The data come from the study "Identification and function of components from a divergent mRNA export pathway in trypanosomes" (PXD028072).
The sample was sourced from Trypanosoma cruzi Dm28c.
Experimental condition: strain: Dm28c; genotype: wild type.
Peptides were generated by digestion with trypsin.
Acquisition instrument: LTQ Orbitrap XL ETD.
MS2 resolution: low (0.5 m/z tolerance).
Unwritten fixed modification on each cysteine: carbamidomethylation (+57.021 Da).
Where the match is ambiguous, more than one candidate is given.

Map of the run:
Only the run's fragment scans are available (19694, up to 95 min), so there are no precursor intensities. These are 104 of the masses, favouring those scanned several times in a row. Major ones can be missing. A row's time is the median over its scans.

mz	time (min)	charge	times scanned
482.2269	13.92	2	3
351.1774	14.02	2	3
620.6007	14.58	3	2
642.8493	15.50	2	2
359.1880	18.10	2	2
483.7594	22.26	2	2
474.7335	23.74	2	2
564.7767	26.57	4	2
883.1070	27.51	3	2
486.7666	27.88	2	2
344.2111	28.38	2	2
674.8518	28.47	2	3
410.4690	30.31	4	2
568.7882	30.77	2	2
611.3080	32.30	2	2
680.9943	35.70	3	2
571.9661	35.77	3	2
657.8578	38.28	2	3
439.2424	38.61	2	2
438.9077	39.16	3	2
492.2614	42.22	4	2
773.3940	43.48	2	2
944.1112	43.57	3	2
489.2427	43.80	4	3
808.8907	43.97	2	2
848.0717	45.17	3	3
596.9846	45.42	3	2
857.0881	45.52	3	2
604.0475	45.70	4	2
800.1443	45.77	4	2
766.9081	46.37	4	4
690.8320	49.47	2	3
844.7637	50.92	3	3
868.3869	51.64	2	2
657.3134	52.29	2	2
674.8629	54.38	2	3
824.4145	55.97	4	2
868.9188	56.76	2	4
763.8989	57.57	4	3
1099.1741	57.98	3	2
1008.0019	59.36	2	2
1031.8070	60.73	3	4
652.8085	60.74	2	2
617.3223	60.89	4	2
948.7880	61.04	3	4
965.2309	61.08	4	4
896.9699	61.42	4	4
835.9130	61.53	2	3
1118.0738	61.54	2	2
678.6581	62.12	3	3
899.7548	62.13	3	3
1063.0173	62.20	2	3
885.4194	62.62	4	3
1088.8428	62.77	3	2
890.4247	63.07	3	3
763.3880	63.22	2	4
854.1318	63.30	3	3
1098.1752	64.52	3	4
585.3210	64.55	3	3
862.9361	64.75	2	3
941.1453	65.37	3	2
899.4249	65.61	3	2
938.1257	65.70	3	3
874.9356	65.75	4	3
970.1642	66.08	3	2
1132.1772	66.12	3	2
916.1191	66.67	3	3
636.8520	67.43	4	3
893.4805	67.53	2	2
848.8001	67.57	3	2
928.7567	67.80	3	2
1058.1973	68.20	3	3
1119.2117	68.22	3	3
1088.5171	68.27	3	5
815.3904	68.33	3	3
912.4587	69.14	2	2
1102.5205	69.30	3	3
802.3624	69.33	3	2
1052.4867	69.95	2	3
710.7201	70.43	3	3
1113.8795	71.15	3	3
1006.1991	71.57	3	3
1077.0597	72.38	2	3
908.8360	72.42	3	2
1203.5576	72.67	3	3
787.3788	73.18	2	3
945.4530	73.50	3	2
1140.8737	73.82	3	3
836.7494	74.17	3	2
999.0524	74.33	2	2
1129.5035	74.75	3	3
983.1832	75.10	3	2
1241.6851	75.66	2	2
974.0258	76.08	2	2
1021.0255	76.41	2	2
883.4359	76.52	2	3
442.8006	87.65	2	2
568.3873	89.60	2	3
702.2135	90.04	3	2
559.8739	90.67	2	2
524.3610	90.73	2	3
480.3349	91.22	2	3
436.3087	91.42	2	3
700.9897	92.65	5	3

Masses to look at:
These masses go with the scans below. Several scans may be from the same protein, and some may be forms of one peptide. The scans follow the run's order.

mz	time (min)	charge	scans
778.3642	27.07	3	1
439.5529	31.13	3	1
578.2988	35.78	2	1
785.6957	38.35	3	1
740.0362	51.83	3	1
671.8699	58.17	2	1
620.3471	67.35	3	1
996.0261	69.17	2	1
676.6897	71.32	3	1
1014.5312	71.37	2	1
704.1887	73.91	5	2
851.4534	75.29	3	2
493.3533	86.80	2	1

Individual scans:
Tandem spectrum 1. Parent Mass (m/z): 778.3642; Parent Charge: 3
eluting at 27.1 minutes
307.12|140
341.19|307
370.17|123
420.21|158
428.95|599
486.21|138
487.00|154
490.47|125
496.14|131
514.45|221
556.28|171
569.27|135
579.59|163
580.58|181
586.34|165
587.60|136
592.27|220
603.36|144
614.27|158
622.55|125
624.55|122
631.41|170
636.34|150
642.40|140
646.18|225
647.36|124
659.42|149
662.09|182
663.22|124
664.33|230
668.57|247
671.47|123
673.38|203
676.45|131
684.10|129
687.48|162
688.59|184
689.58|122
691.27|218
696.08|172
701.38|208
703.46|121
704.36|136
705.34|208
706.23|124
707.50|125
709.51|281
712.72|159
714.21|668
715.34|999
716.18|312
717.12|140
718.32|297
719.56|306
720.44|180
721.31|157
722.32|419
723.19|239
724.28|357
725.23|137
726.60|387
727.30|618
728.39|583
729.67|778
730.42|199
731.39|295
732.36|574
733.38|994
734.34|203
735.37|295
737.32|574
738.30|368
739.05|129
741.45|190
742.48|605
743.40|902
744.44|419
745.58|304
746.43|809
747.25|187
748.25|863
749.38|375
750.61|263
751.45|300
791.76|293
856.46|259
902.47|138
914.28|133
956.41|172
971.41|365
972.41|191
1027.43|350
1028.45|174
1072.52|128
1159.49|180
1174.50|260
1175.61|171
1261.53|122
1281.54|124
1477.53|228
Annotation:
m/z 341.19: y3
m/z 556.28: y5
m/z 671.47: y6
m/z 856.46: y9
m/z 428.95: y9(2+)
m/z 971.41: y10
m/z 1072.52: y11
m/z 1159.49: y12
m/z 580.58: y12(2+)
m/z 707.50: y21(3+)
m/z 956.41: b9
m/z 1027.43: b10
m/z 514.45: b10(2+)
m/z 1174.50: b11
m/z 1261.53: b12
m/z 631.41: b12(2+)
m/z 1477.53: b14
m/z 729.67: b22(3+)
m/z 972.41: y10+i
m/z 1028.45: b10+i
m/z 1175.61: b11+i
Putative peptide: GRPNNTNSDAFSTN(+0.98)GAGDSKPPK
Certainty: almost certain
Other contenders: n/a
Protein: ParcG domain containing protein (TCDM_08320, V5B824)

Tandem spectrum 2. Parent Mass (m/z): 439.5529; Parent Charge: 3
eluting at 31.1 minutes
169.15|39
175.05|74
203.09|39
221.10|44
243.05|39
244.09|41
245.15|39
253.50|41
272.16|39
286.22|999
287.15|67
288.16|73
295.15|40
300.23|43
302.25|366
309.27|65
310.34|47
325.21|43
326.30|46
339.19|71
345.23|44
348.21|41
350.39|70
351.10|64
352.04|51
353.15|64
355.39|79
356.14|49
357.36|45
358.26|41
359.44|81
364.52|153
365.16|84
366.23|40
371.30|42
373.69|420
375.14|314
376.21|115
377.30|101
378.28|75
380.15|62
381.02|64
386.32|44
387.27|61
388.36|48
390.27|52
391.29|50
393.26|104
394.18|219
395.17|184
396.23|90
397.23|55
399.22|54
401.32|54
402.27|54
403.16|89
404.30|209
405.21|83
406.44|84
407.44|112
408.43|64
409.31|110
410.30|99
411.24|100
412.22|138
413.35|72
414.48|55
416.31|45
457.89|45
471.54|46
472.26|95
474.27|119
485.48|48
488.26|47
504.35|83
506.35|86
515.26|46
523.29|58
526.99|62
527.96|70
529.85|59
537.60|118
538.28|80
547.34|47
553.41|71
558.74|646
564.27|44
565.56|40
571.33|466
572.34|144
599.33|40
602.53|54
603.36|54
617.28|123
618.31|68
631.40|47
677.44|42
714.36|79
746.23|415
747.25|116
Annotation:
m/z 175.05: y1
m/z 288.16: y2
m/z 375.14: y3
m/z 474.27: y4
m/z 571.33: y5
m/z 286.22: y5(2+)
m/z 244.09: b2
m/z 488.26: b4
m/z 617.28: b5
m/z 746.23: b6
m/z 373.69: b6(2+)
m/z 506.35: b9-H2O(2+)
m/z 376.21: y3+i
m/z 572.34: y5+i
m/z 747.25: b6+i
Putative peptide: SRDEEEPVSLR
Certainty: almost certain
Other contenders: n/a
Protein: ParcG domain containing protein (TCDM_08320, V5B824)

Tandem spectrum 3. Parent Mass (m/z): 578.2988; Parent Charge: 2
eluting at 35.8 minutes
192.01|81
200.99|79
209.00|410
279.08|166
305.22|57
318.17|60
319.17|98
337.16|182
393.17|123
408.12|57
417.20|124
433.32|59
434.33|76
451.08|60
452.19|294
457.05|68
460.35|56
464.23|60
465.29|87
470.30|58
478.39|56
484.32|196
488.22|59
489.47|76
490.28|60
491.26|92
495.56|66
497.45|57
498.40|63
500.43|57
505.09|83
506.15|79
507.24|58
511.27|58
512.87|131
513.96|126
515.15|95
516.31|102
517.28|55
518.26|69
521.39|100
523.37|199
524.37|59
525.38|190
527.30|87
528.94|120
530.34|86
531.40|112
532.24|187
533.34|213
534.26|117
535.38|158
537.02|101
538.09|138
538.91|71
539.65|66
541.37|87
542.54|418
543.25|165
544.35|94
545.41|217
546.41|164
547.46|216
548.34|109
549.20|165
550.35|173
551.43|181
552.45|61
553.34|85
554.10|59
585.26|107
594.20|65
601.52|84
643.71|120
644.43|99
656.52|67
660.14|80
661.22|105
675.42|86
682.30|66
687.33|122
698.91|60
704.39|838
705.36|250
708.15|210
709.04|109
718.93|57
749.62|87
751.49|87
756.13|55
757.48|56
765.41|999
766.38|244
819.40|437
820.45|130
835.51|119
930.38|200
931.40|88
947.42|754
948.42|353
Annotation:
m/z 393.17: y3
m/z 704.39: y6
m/z 819.40: y7
m/z 947.42: y8
m/z 542.54: y9(2+)
m/z 209.00: b2
m/z 337.16: b3
m/z 452.19: b4
m/z 549.20: b5
m/z 305.22: y2-NH3
m/z 488.22: y4-H2O
m/z 687.33: y6-NH3
m/z 319.17: b3-H2O
m/z 705.36: y6+i
m/z 820.45: y7+i
m/z 948.42: y8+i
Putative peptide: AHQDPTLAFR
Certainty: almost certain
Other contenders: n/a
Protein: Succinate dehydogenase/fumarate reductase N-terminal domain-containing protein (TCDM_05189, V5BNQ0)

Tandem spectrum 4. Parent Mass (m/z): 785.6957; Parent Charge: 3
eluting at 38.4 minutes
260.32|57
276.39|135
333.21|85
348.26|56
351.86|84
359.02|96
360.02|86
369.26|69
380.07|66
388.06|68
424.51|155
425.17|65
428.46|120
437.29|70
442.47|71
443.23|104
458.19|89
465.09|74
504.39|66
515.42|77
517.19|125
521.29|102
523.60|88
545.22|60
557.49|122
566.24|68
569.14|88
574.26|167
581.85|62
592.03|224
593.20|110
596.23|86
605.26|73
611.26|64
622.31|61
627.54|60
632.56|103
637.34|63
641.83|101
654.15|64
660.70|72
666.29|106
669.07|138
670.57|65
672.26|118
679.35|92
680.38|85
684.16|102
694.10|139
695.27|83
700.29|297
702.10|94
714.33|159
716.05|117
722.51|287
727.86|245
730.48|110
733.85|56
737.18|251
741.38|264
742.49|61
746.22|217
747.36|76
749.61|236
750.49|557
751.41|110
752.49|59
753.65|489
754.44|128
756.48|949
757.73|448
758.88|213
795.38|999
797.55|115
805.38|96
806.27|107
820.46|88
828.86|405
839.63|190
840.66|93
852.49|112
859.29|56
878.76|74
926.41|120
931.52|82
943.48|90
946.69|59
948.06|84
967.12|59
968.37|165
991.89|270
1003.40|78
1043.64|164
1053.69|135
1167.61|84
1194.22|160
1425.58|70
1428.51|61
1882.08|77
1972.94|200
Annotation: nothing assigned
Putative peptide: not identified

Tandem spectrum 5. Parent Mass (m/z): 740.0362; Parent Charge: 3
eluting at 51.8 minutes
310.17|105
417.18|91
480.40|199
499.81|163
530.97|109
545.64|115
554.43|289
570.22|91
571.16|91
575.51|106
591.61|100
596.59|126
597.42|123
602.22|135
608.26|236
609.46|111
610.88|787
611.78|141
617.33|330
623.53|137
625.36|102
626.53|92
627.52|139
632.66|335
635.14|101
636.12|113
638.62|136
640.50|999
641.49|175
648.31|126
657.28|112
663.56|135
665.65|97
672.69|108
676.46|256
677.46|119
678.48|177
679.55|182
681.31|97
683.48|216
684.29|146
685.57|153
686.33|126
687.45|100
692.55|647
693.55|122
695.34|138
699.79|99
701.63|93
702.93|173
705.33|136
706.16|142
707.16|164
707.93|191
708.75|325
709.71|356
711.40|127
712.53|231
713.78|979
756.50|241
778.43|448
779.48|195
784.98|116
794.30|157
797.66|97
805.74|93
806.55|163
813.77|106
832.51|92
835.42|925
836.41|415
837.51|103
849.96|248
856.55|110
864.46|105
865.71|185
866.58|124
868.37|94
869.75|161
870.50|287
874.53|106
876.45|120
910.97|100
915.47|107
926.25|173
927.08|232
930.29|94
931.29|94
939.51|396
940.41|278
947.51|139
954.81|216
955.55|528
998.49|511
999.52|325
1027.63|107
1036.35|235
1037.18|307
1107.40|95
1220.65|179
Annotation:
m/z 310.17: y2
m/z 480.40: y4
m/z 608.26: y5
m/z 778.43: y7
m/z 835.42: y8
m/z 998.49: y9
m/z 640.50: y12(2+)
m/z 711.40: y14(2+)
m/z 874.53: y17(2+)
m/z 868.37: b8
m/z 939.51: b9
m/z 1107.40: b11
m/z 554.43: b11(2+)
m/z 610.88: b12(2+)
m/z 692.55: b13(2+)
m/z 779.48: y7+i
m/z 836.41: y8+i
m/z 940.41: b9+i
m/z 999.52: y9+i
Putative peptide: FEGHPDNAAPAIYGGIQLGYK
Certainty: almost certain
Other contenders: n/a
Protein: Homoserine kinase (TCDM_02119, V5BMT3)

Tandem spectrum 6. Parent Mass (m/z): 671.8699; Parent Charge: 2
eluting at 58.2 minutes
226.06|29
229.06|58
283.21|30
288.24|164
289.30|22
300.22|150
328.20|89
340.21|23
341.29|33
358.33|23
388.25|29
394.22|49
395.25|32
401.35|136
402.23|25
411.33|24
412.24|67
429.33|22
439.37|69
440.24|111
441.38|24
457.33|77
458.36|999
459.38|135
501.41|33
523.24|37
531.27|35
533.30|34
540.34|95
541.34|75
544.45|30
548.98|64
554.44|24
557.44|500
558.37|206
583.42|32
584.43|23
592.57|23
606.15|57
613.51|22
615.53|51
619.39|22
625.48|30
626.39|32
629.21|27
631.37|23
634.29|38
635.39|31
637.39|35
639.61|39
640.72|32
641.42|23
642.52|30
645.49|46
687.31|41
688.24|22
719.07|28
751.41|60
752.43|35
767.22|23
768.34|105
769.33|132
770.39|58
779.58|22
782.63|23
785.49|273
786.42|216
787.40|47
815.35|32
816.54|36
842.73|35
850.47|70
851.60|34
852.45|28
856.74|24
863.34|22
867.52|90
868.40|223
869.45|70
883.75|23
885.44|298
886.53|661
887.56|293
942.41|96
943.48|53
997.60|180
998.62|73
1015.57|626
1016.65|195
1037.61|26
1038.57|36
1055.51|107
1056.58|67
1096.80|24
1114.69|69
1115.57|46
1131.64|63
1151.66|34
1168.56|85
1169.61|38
Annotation:
m/z 288.24: y2
m/z 401.35: y3
m/z 458.36: y4
m/z 557.44: y5
m/z 785.49: y7
m/z 886.53: y8
m/z 1015.57: y9
m/z 1114.69: y10
m/z 229.06: b3
m/z 328.20: b4
m/z 457.33: b5
m/z 687.31: b7
m/z 786.42: b8
m/z 885.44: b9
m/z 942.41: b10
m/z 1055.51: b11
m/z 1168.56: b12
m/z 997.60: y9-H2O
m/z 440.24: b5-NH3
m/z 768.34: b8-H2O
m/z 769.33: b8-NH3
m/z 867.52: b9-H2O
m/z 868.40: b9-NH3
m/z 1037.61: b11-H2O
m/z 1038.57: b11-NH3
m/z 1151.66: b12-NH3
m/z 300.22: a4
m/z 429.33: a5
m/z 540.34: y5-NH3 or b6-H2O
m/z 402.23: y3+i
m/z 459.38: y4+i
m/z 688.24: b7+i
m/z 770.39: b8-NH3+i
m/z 787.40: b8+i
m/z 887.56: y8+i
m/z 943.48: b10+i
m/z 1016.65: y9+i
m/z 1056.58: b11+i
m/z 1115.57: y10+i
m/z 1169.61: b12+i
Putative peptide: GGNVETEVVGLLR
Certainty: almost certain
Other contenders: n/a
Protein: Succinate dehydogenase/fumarate reductase N-terminal domain-containing protein (TCDM_05189, V5BNQ0)

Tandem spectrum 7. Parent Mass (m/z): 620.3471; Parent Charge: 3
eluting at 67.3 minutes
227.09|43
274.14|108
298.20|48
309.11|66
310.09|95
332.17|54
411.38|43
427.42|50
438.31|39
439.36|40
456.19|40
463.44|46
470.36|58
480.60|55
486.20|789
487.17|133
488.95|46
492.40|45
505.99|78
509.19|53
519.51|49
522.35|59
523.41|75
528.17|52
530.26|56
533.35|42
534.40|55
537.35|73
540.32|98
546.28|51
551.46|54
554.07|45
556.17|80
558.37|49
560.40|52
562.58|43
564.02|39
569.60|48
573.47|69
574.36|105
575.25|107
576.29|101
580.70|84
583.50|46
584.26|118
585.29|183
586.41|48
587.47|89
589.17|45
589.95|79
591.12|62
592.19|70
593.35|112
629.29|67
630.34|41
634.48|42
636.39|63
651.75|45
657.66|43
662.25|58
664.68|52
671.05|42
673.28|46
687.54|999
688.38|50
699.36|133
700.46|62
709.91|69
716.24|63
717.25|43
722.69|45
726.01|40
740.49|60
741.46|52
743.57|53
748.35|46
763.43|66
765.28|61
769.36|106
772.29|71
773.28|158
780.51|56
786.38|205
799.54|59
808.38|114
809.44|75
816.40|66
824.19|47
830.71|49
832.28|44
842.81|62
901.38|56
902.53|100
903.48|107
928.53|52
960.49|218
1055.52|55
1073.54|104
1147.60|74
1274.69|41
Annotation:
m/z 274.14: y2
m/z 486.20: y4
m/z 585.29: y5
m/z 699.36: y6
m/z 786.38: y7
m/z 560.40: y10(2+)
m/z 227.09: b2
m/z 298.20: b3
m/z 540.32: b5
m/z 740.49: b7
m/z 903.48: b8
m/z 960.49: b9
m/z 1073.54: b10
m/z 580.70: b11(2+)
m/z 1274.69: b12
m/z 687.54: b13(2+)
m/z 769.36: y7-NH3
m/z 808.38: y15-NH3(2+) or y15-H2O(2+)
m/z 487.17: y4+i
m/z 586.41: y5+i
m/z 700.46: y6+i
Putative peptide: ILALESLYGISNVPDVR
Certainty: almost certain
Other contenders: n/a
Protein: U-box domain-containing protein (TCDM_06989, V5BAU6)

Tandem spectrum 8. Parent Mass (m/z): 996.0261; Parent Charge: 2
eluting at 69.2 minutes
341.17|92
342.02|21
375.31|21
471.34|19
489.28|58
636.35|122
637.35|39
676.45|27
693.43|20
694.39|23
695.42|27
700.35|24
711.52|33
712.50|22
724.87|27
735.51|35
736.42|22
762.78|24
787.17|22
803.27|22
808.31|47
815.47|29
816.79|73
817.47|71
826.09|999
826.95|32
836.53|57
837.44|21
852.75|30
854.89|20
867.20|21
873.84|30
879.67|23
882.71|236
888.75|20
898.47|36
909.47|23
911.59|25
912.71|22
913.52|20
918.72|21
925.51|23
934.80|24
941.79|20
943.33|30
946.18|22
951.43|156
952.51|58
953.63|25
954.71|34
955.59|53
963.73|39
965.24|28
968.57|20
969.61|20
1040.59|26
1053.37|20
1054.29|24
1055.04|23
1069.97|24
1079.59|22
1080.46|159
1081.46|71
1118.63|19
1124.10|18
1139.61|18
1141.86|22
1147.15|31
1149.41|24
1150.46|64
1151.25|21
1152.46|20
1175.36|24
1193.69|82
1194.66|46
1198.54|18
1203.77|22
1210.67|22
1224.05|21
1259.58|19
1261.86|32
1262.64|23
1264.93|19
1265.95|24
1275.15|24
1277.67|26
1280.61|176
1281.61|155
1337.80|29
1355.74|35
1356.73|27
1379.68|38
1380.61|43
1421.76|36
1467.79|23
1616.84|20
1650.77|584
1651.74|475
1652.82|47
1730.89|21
Annotation:
m/z 375.31: y3
m/z 489.28: y4
m/z 636.35: y5
m/z 735.51: y6
m/z 836.53: y7
m/z 951.43: y8
m/z 1080.46: y9
m/z 1193.69: y10
m/z 1280.61: y11
m/z 1379.68: y12
m/z 1650.77: y15
m/z 826.09: y15(2+)
m/z 882.71: y16(2+)
m/z 341.17: b3
m/z 911.59: b9
m/z 1040.59: b10
m/z 1355.74: b13
m/z 1616.84: b15
m/z 693.43: b7-H2O
m/z 694.39: b7-NH3
m/z 637.35: y5+i
m/z 736.42: y6+i
m/z 837.44: y7+i
m/z 952.51: y8+i
m/z 1081.46: y9+i
m/z 1194.66: y10+i
m/z 1281.61: y11+i
m/z 1356.73: b13+i
m/z 1651.74: y15+i
Putative peptide: NLIPSSVSLEDTVFNISR
Certainty: almost certain
Other contenders: n/a
Protein: Homoserine kinase (TCDM_02119, V5BMT3)

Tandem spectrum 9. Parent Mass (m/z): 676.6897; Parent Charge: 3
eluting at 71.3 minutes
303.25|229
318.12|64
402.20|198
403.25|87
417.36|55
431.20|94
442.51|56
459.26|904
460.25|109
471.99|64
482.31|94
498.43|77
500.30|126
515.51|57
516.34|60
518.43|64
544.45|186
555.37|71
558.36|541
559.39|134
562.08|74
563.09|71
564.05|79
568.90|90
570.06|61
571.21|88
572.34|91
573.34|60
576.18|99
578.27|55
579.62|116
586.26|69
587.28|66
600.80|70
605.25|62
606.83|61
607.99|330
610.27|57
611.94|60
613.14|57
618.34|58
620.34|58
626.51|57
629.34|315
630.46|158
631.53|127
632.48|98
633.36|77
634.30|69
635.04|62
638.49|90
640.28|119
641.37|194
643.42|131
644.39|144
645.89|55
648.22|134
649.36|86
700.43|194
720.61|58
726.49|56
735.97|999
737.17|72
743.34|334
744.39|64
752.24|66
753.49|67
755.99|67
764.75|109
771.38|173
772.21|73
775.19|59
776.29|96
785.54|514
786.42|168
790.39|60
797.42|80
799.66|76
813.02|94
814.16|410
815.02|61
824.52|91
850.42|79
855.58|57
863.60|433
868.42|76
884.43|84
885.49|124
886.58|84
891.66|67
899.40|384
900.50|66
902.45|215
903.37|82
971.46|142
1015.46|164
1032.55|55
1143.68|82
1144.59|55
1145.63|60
Annotation:
m/z 303.25: y3
m/z 402.20: y4
m/z 459.26: y5
m/z 558.36: y6
m/z 629.34: y7
m/z 743.34: y8
m/z 885.49: y10
m/z 764.75: y16(2+)
m/z 500.30: b5
m/z 571.21: b6
m/z 771.38: b8
m/z 902.45: b9
m/z 1015.46: b10
m/z 1143.68: b11
m/z 572.34: b11(2+)
m/z 607.99: b12(2+)
m/z 643.42: b13(2+)
m/z 735.97: b15(2+)
m/z 785.54: b16(2+)
m/z 814.16: b17(2+)
m/z 863.60: b18(2+)
m/z 899.40: b19(2+)
m/z 797.42: y9-NH3
m/z 482.31: b5-H2O
m/z 884.43: b9-H2O
m/z 700.43: b7 or b14(2+)
m/z 460.25: y5+i
m/z 559.39: y6+i
m/z 630.46: y7+i
m/z 744.39: y8+i
m/z 772.21: b8+i
m/z 886.58: y10+i
m/z 903.37: b9+i
m/z 1144.59: b11+i
Putative peptide: IAESVAEAMIQAANAVGVAGR
Certainty: almost certain
Other contenders: n/a
Protein: Homoserine kinase (TCDM_02119, V5BMT3)

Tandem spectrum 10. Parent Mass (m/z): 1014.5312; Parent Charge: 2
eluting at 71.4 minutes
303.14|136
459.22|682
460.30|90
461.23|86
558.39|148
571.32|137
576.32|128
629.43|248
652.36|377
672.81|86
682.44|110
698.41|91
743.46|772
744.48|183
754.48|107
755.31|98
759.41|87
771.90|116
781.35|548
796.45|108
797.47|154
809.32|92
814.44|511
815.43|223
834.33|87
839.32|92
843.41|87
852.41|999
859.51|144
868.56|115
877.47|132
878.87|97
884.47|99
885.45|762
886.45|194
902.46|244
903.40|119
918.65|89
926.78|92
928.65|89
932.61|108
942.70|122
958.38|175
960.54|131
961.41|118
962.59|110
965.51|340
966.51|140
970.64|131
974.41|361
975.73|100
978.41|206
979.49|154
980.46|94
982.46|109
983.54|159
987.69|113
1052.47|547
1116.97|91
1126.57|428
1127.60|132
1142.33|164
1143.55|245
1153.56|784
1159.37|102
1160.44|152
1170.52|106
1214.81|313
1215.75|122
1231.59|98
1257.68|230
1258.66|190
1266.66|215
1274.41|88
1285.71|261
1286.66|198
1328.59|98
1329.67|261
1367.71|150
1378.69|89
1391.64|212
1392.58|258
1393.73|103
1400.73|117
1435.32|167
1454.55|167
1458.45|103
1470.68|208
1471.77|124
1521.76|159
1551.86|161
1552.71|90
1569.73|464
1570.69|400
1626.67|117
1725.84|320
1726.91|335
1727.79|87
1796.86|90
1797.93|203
Same neutral mass as scan 9, at another charge and at about the same time. Shared peaks include that scan's b6, b9, b11, y3, y5, y6, y8 and y10.
Annotation:
m/z 303.14: y3
m/z 459.22: y5
m/z 558.39: y6
m/z 743.46: y8
m/z 814.44: y9
m/z 885.45: y10
m/z 1126.57: y12
m/z 1257.68: y13
m/z 1328.59: y14
m/z 571.32: b6
m/z 902.46: b9
m/z 1143.55: b11
m/z 1285.71: b13
m/z 1470.68: b15
m/z 1569.73: b16
m/z 1626.67: b17
m/z 1725.84: b18
m/z 1796.86: b19
m/z 796.45: y9-H2O
m/z 884.47: b9-H2O
m/z 1551.86: b16-H2O
m/z 629.43: y7 or y13(2+)
m/z 460.30: y5+i
m/z 744.48: y8+i
m/z 815.43: y9+i
m/z 886.45: y10+i
m/z 903.40: b9+i
m/z 1127.60: y12+i
m/z 1258.66: y13+i
m/z 1286.66: b13+i
m/z 1471.77: b15+i
m/z 1570.69: b16+i
m/z 1726.91: b18+i
Putative peptide: IAESVAEAMIQAANAVGVAGR
Certainty: almost certain
Other contenders: n/a
Protein: Homoserine kinase (TCDM_02119, V5BMT3)

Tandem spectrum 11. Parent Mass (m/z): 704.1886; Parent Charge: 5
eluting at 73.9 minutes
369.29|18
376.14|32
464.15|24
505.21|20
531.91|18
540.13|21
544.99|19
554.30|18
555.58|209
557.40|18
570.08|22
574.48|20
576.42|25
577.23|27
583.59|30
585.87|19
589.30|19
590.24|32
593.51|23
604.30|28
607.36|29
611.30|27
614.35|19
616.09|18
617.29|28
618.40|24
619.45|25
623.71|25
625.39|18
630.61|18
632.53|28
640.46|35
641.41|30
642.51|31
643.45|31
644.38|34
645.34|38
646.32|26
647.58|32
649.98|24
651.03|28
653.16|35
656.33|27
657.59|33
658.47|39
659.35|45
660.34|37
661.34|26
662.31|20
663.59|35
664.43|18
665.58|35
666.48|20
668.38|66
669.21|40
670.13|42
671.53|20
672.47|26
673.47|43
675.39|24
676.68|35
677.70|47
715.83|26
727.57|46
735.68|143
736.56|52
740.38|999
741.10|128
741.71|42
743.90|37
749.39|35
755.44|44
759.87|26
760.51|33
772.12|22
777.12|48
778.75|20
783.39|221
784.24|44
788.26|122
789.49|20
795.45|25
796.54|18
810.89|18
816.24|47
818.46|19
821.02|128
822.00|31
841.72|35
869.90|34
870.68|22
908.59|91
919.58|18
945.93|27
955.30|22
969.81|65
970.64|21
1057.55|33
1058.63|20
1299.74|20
Annotation:
m/z 740.38: y14(2+)
m/z 783.39: b8
m/z 555.58: y5 or b11(2+)
m/z 784.24: b8+i
Putative peptide: AADAIGFHVARLLSLYATAPPVSPASAQWVIPAR
Certainty: about even
Other contenders: GPTLLEALDM(+15.99)LEPPVRPSDKPLRLPLQDVYK (less likely)
Another sequence also explains some of the peaks.
Protein: Uncharacterized protein (C3747_89g146, A0A2V2WLH0), if the peptide is right

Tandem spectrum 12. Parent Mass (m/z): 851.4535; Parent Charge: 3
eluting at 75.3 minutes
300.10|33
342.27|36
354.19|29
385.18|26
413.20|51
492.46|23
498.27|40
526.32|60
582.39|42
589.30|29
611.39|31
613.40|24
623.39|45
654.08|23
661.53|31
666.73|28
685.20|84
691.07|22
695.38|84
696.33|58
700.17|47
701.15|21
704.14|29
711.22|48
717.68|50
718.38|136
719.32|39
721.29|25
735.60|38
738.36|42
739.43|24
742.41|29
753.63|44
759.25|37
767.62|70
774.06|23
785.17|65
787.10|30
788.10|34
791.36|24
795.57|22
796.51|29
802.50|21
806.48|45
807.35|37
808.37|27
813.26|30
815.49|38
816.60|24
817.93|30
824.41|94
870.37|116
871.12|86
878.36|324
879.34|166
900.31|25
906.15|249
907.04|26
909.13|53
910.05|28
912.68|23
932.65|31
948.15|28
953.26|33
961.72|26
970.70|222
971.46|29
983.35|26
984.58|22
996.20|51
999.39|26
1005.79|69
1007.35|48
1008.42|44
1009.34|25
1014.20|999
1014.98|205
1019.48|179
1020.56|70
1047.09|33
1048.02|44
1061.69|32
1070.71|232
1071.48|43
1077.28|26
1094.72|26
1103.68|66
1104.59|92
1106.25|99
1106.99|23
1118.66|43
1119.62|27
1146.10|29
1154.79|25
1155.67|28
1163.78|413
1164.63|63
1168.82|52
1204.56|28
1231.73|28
Annotation:
m/z 589.30: y5
m/z 718.38: y6
m/z 1019.48: y9
m/z 1118.66: y10
m/z 1231.73: y11
m/z 685.20: y12(2+)
m/z 906.15: y17(2+)
m/z 970.70: y18(2+)
m/z 1014.20: y19(2+)
m/z 1070.71: y20(2+)
m/z 1106.25: y21(2+)
m/z 1163.78: y22(2+)
m/z 342.27: b3
m/z 413.20: b4
m/z 526.32: b5
m/z 613.40: b6
m/z 742.41: b7
m/z 870.37: b9 or y16(2+)
m/z 719.32: y6+i
m/z 1020.56: y9+i
m/z 1119.62: y10+i
Putative peptide: LLDAISEAGNVTHLVSTLEELEAK
Certainty: almost certain
Other contenders: n/a
Protein: Succinate dehydogenase/fumarate reductase N-terminal domain-containing protein (TCDM_05189, V5BNQ0)

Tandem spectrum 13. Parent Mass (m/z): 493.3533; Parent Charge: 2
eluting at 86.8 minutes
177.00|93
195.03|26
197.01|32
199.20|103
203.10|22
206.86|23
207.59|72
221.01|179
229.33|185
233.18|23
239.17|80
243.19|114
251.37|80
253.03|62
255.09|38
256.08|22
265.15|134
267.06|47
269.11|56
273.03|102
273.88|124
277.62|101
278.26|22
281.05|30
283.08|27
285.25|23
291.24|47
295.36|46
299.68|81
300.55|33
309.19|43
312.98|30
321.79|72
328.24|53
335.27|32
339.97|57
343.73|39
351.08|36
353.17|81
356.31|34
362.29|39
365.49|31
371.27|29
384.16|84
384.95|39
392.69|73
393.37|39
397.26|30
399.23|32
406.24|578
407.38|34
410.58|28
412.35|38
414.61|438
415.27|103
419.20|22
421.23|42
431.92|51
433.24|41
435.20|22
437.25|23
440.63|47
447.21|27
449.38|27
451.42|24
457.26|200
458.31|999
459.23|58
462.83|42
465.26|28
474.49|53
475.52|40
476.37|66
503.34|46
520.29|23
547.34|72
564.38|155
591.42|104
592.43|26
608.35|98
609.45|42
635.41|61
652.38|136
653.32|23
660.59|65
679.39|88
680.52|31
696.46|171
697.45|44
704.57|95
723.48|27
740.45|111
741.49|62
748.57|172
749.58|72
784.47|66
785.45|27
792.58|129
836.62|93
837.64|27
Annotation: nothing assigned
Putative peptide: none found

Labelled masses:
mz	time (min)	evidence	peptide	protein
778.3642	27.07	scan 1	GRPNNTNSDAFSTN(+0.98)GAGDSKPPK	ParcG domain containing protein (V5B824)
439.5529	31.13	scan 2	SRDEEEPVSLR	ParcG domain containing protein (V5B824)
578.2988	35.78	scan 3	AHQDPTLAFR	Succinate dehydogenase/fumarate reductase N-terminal domain-containing protein (V5BNQ0)
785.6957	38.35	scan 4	unknown	-
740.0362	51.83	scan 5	FEGHPDNAAPAIYGGIQLGYK	Homoserine kinase (V5BMT3)
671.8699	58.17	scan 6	GGNVETEVVGLLR	Succinate dehydogenase/fumarate reductase N-terminal domain-containing protein (V5BNQ0)
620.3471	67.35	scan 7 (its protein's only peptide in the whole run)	ILALESLYGISNVPDVR	U-box domain-containing protein (V5BAU6) (rests on one peptide)
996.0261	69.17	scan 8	NLIPSSVSLEDTVFNISR	Homoserine kinase (V5BMT3)
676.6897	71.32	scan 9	IAESVAEAMIQAANAVGVAGR	Homoserine kinase (V5BMT3)
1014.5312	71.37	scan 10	IAESVAEAMIQAANAVGVAGR	Homoserine kinase (V5BMT3)
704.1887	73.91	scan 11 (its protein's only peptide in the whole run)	AADAIGFHVARLLSLYATAPPVSPASAQWVIPAR (uncertain)	Uncharacterized protein (A0A2V2WLH0), if the peptide is right (rests on one peptide)
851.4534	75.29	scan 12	LLDAISEAGNVTHLVSTLEELEAK	Succinate dehydogenase/fumarate reductase N-terminal domain-containing protein (V5BNQ0)
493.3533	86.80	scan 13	unknown	-

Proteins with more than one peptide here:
- Scans 1 and 2: 2 peptides of ParcG domain containing protein (TCDM_08320, V5B824). These scans cover residues 49-59 and 82-104 of its 304 residues.
- Scans 3, 6 and 12: 3 peptides of Succinate dehydogenase/fumarate reductase N-terminal domain-containing protein (TCDM_05189, V5BNQ0). These scans cover residues 160-169 and 273-309 of its 334 residues.
- Scans 5, 8, 9 and 10: 3 peptides of Homoserine kinase (TCDM_02119, V5BMT3). These scans cover residues 134-154, 191-208 and 288-308 of its 336 residues.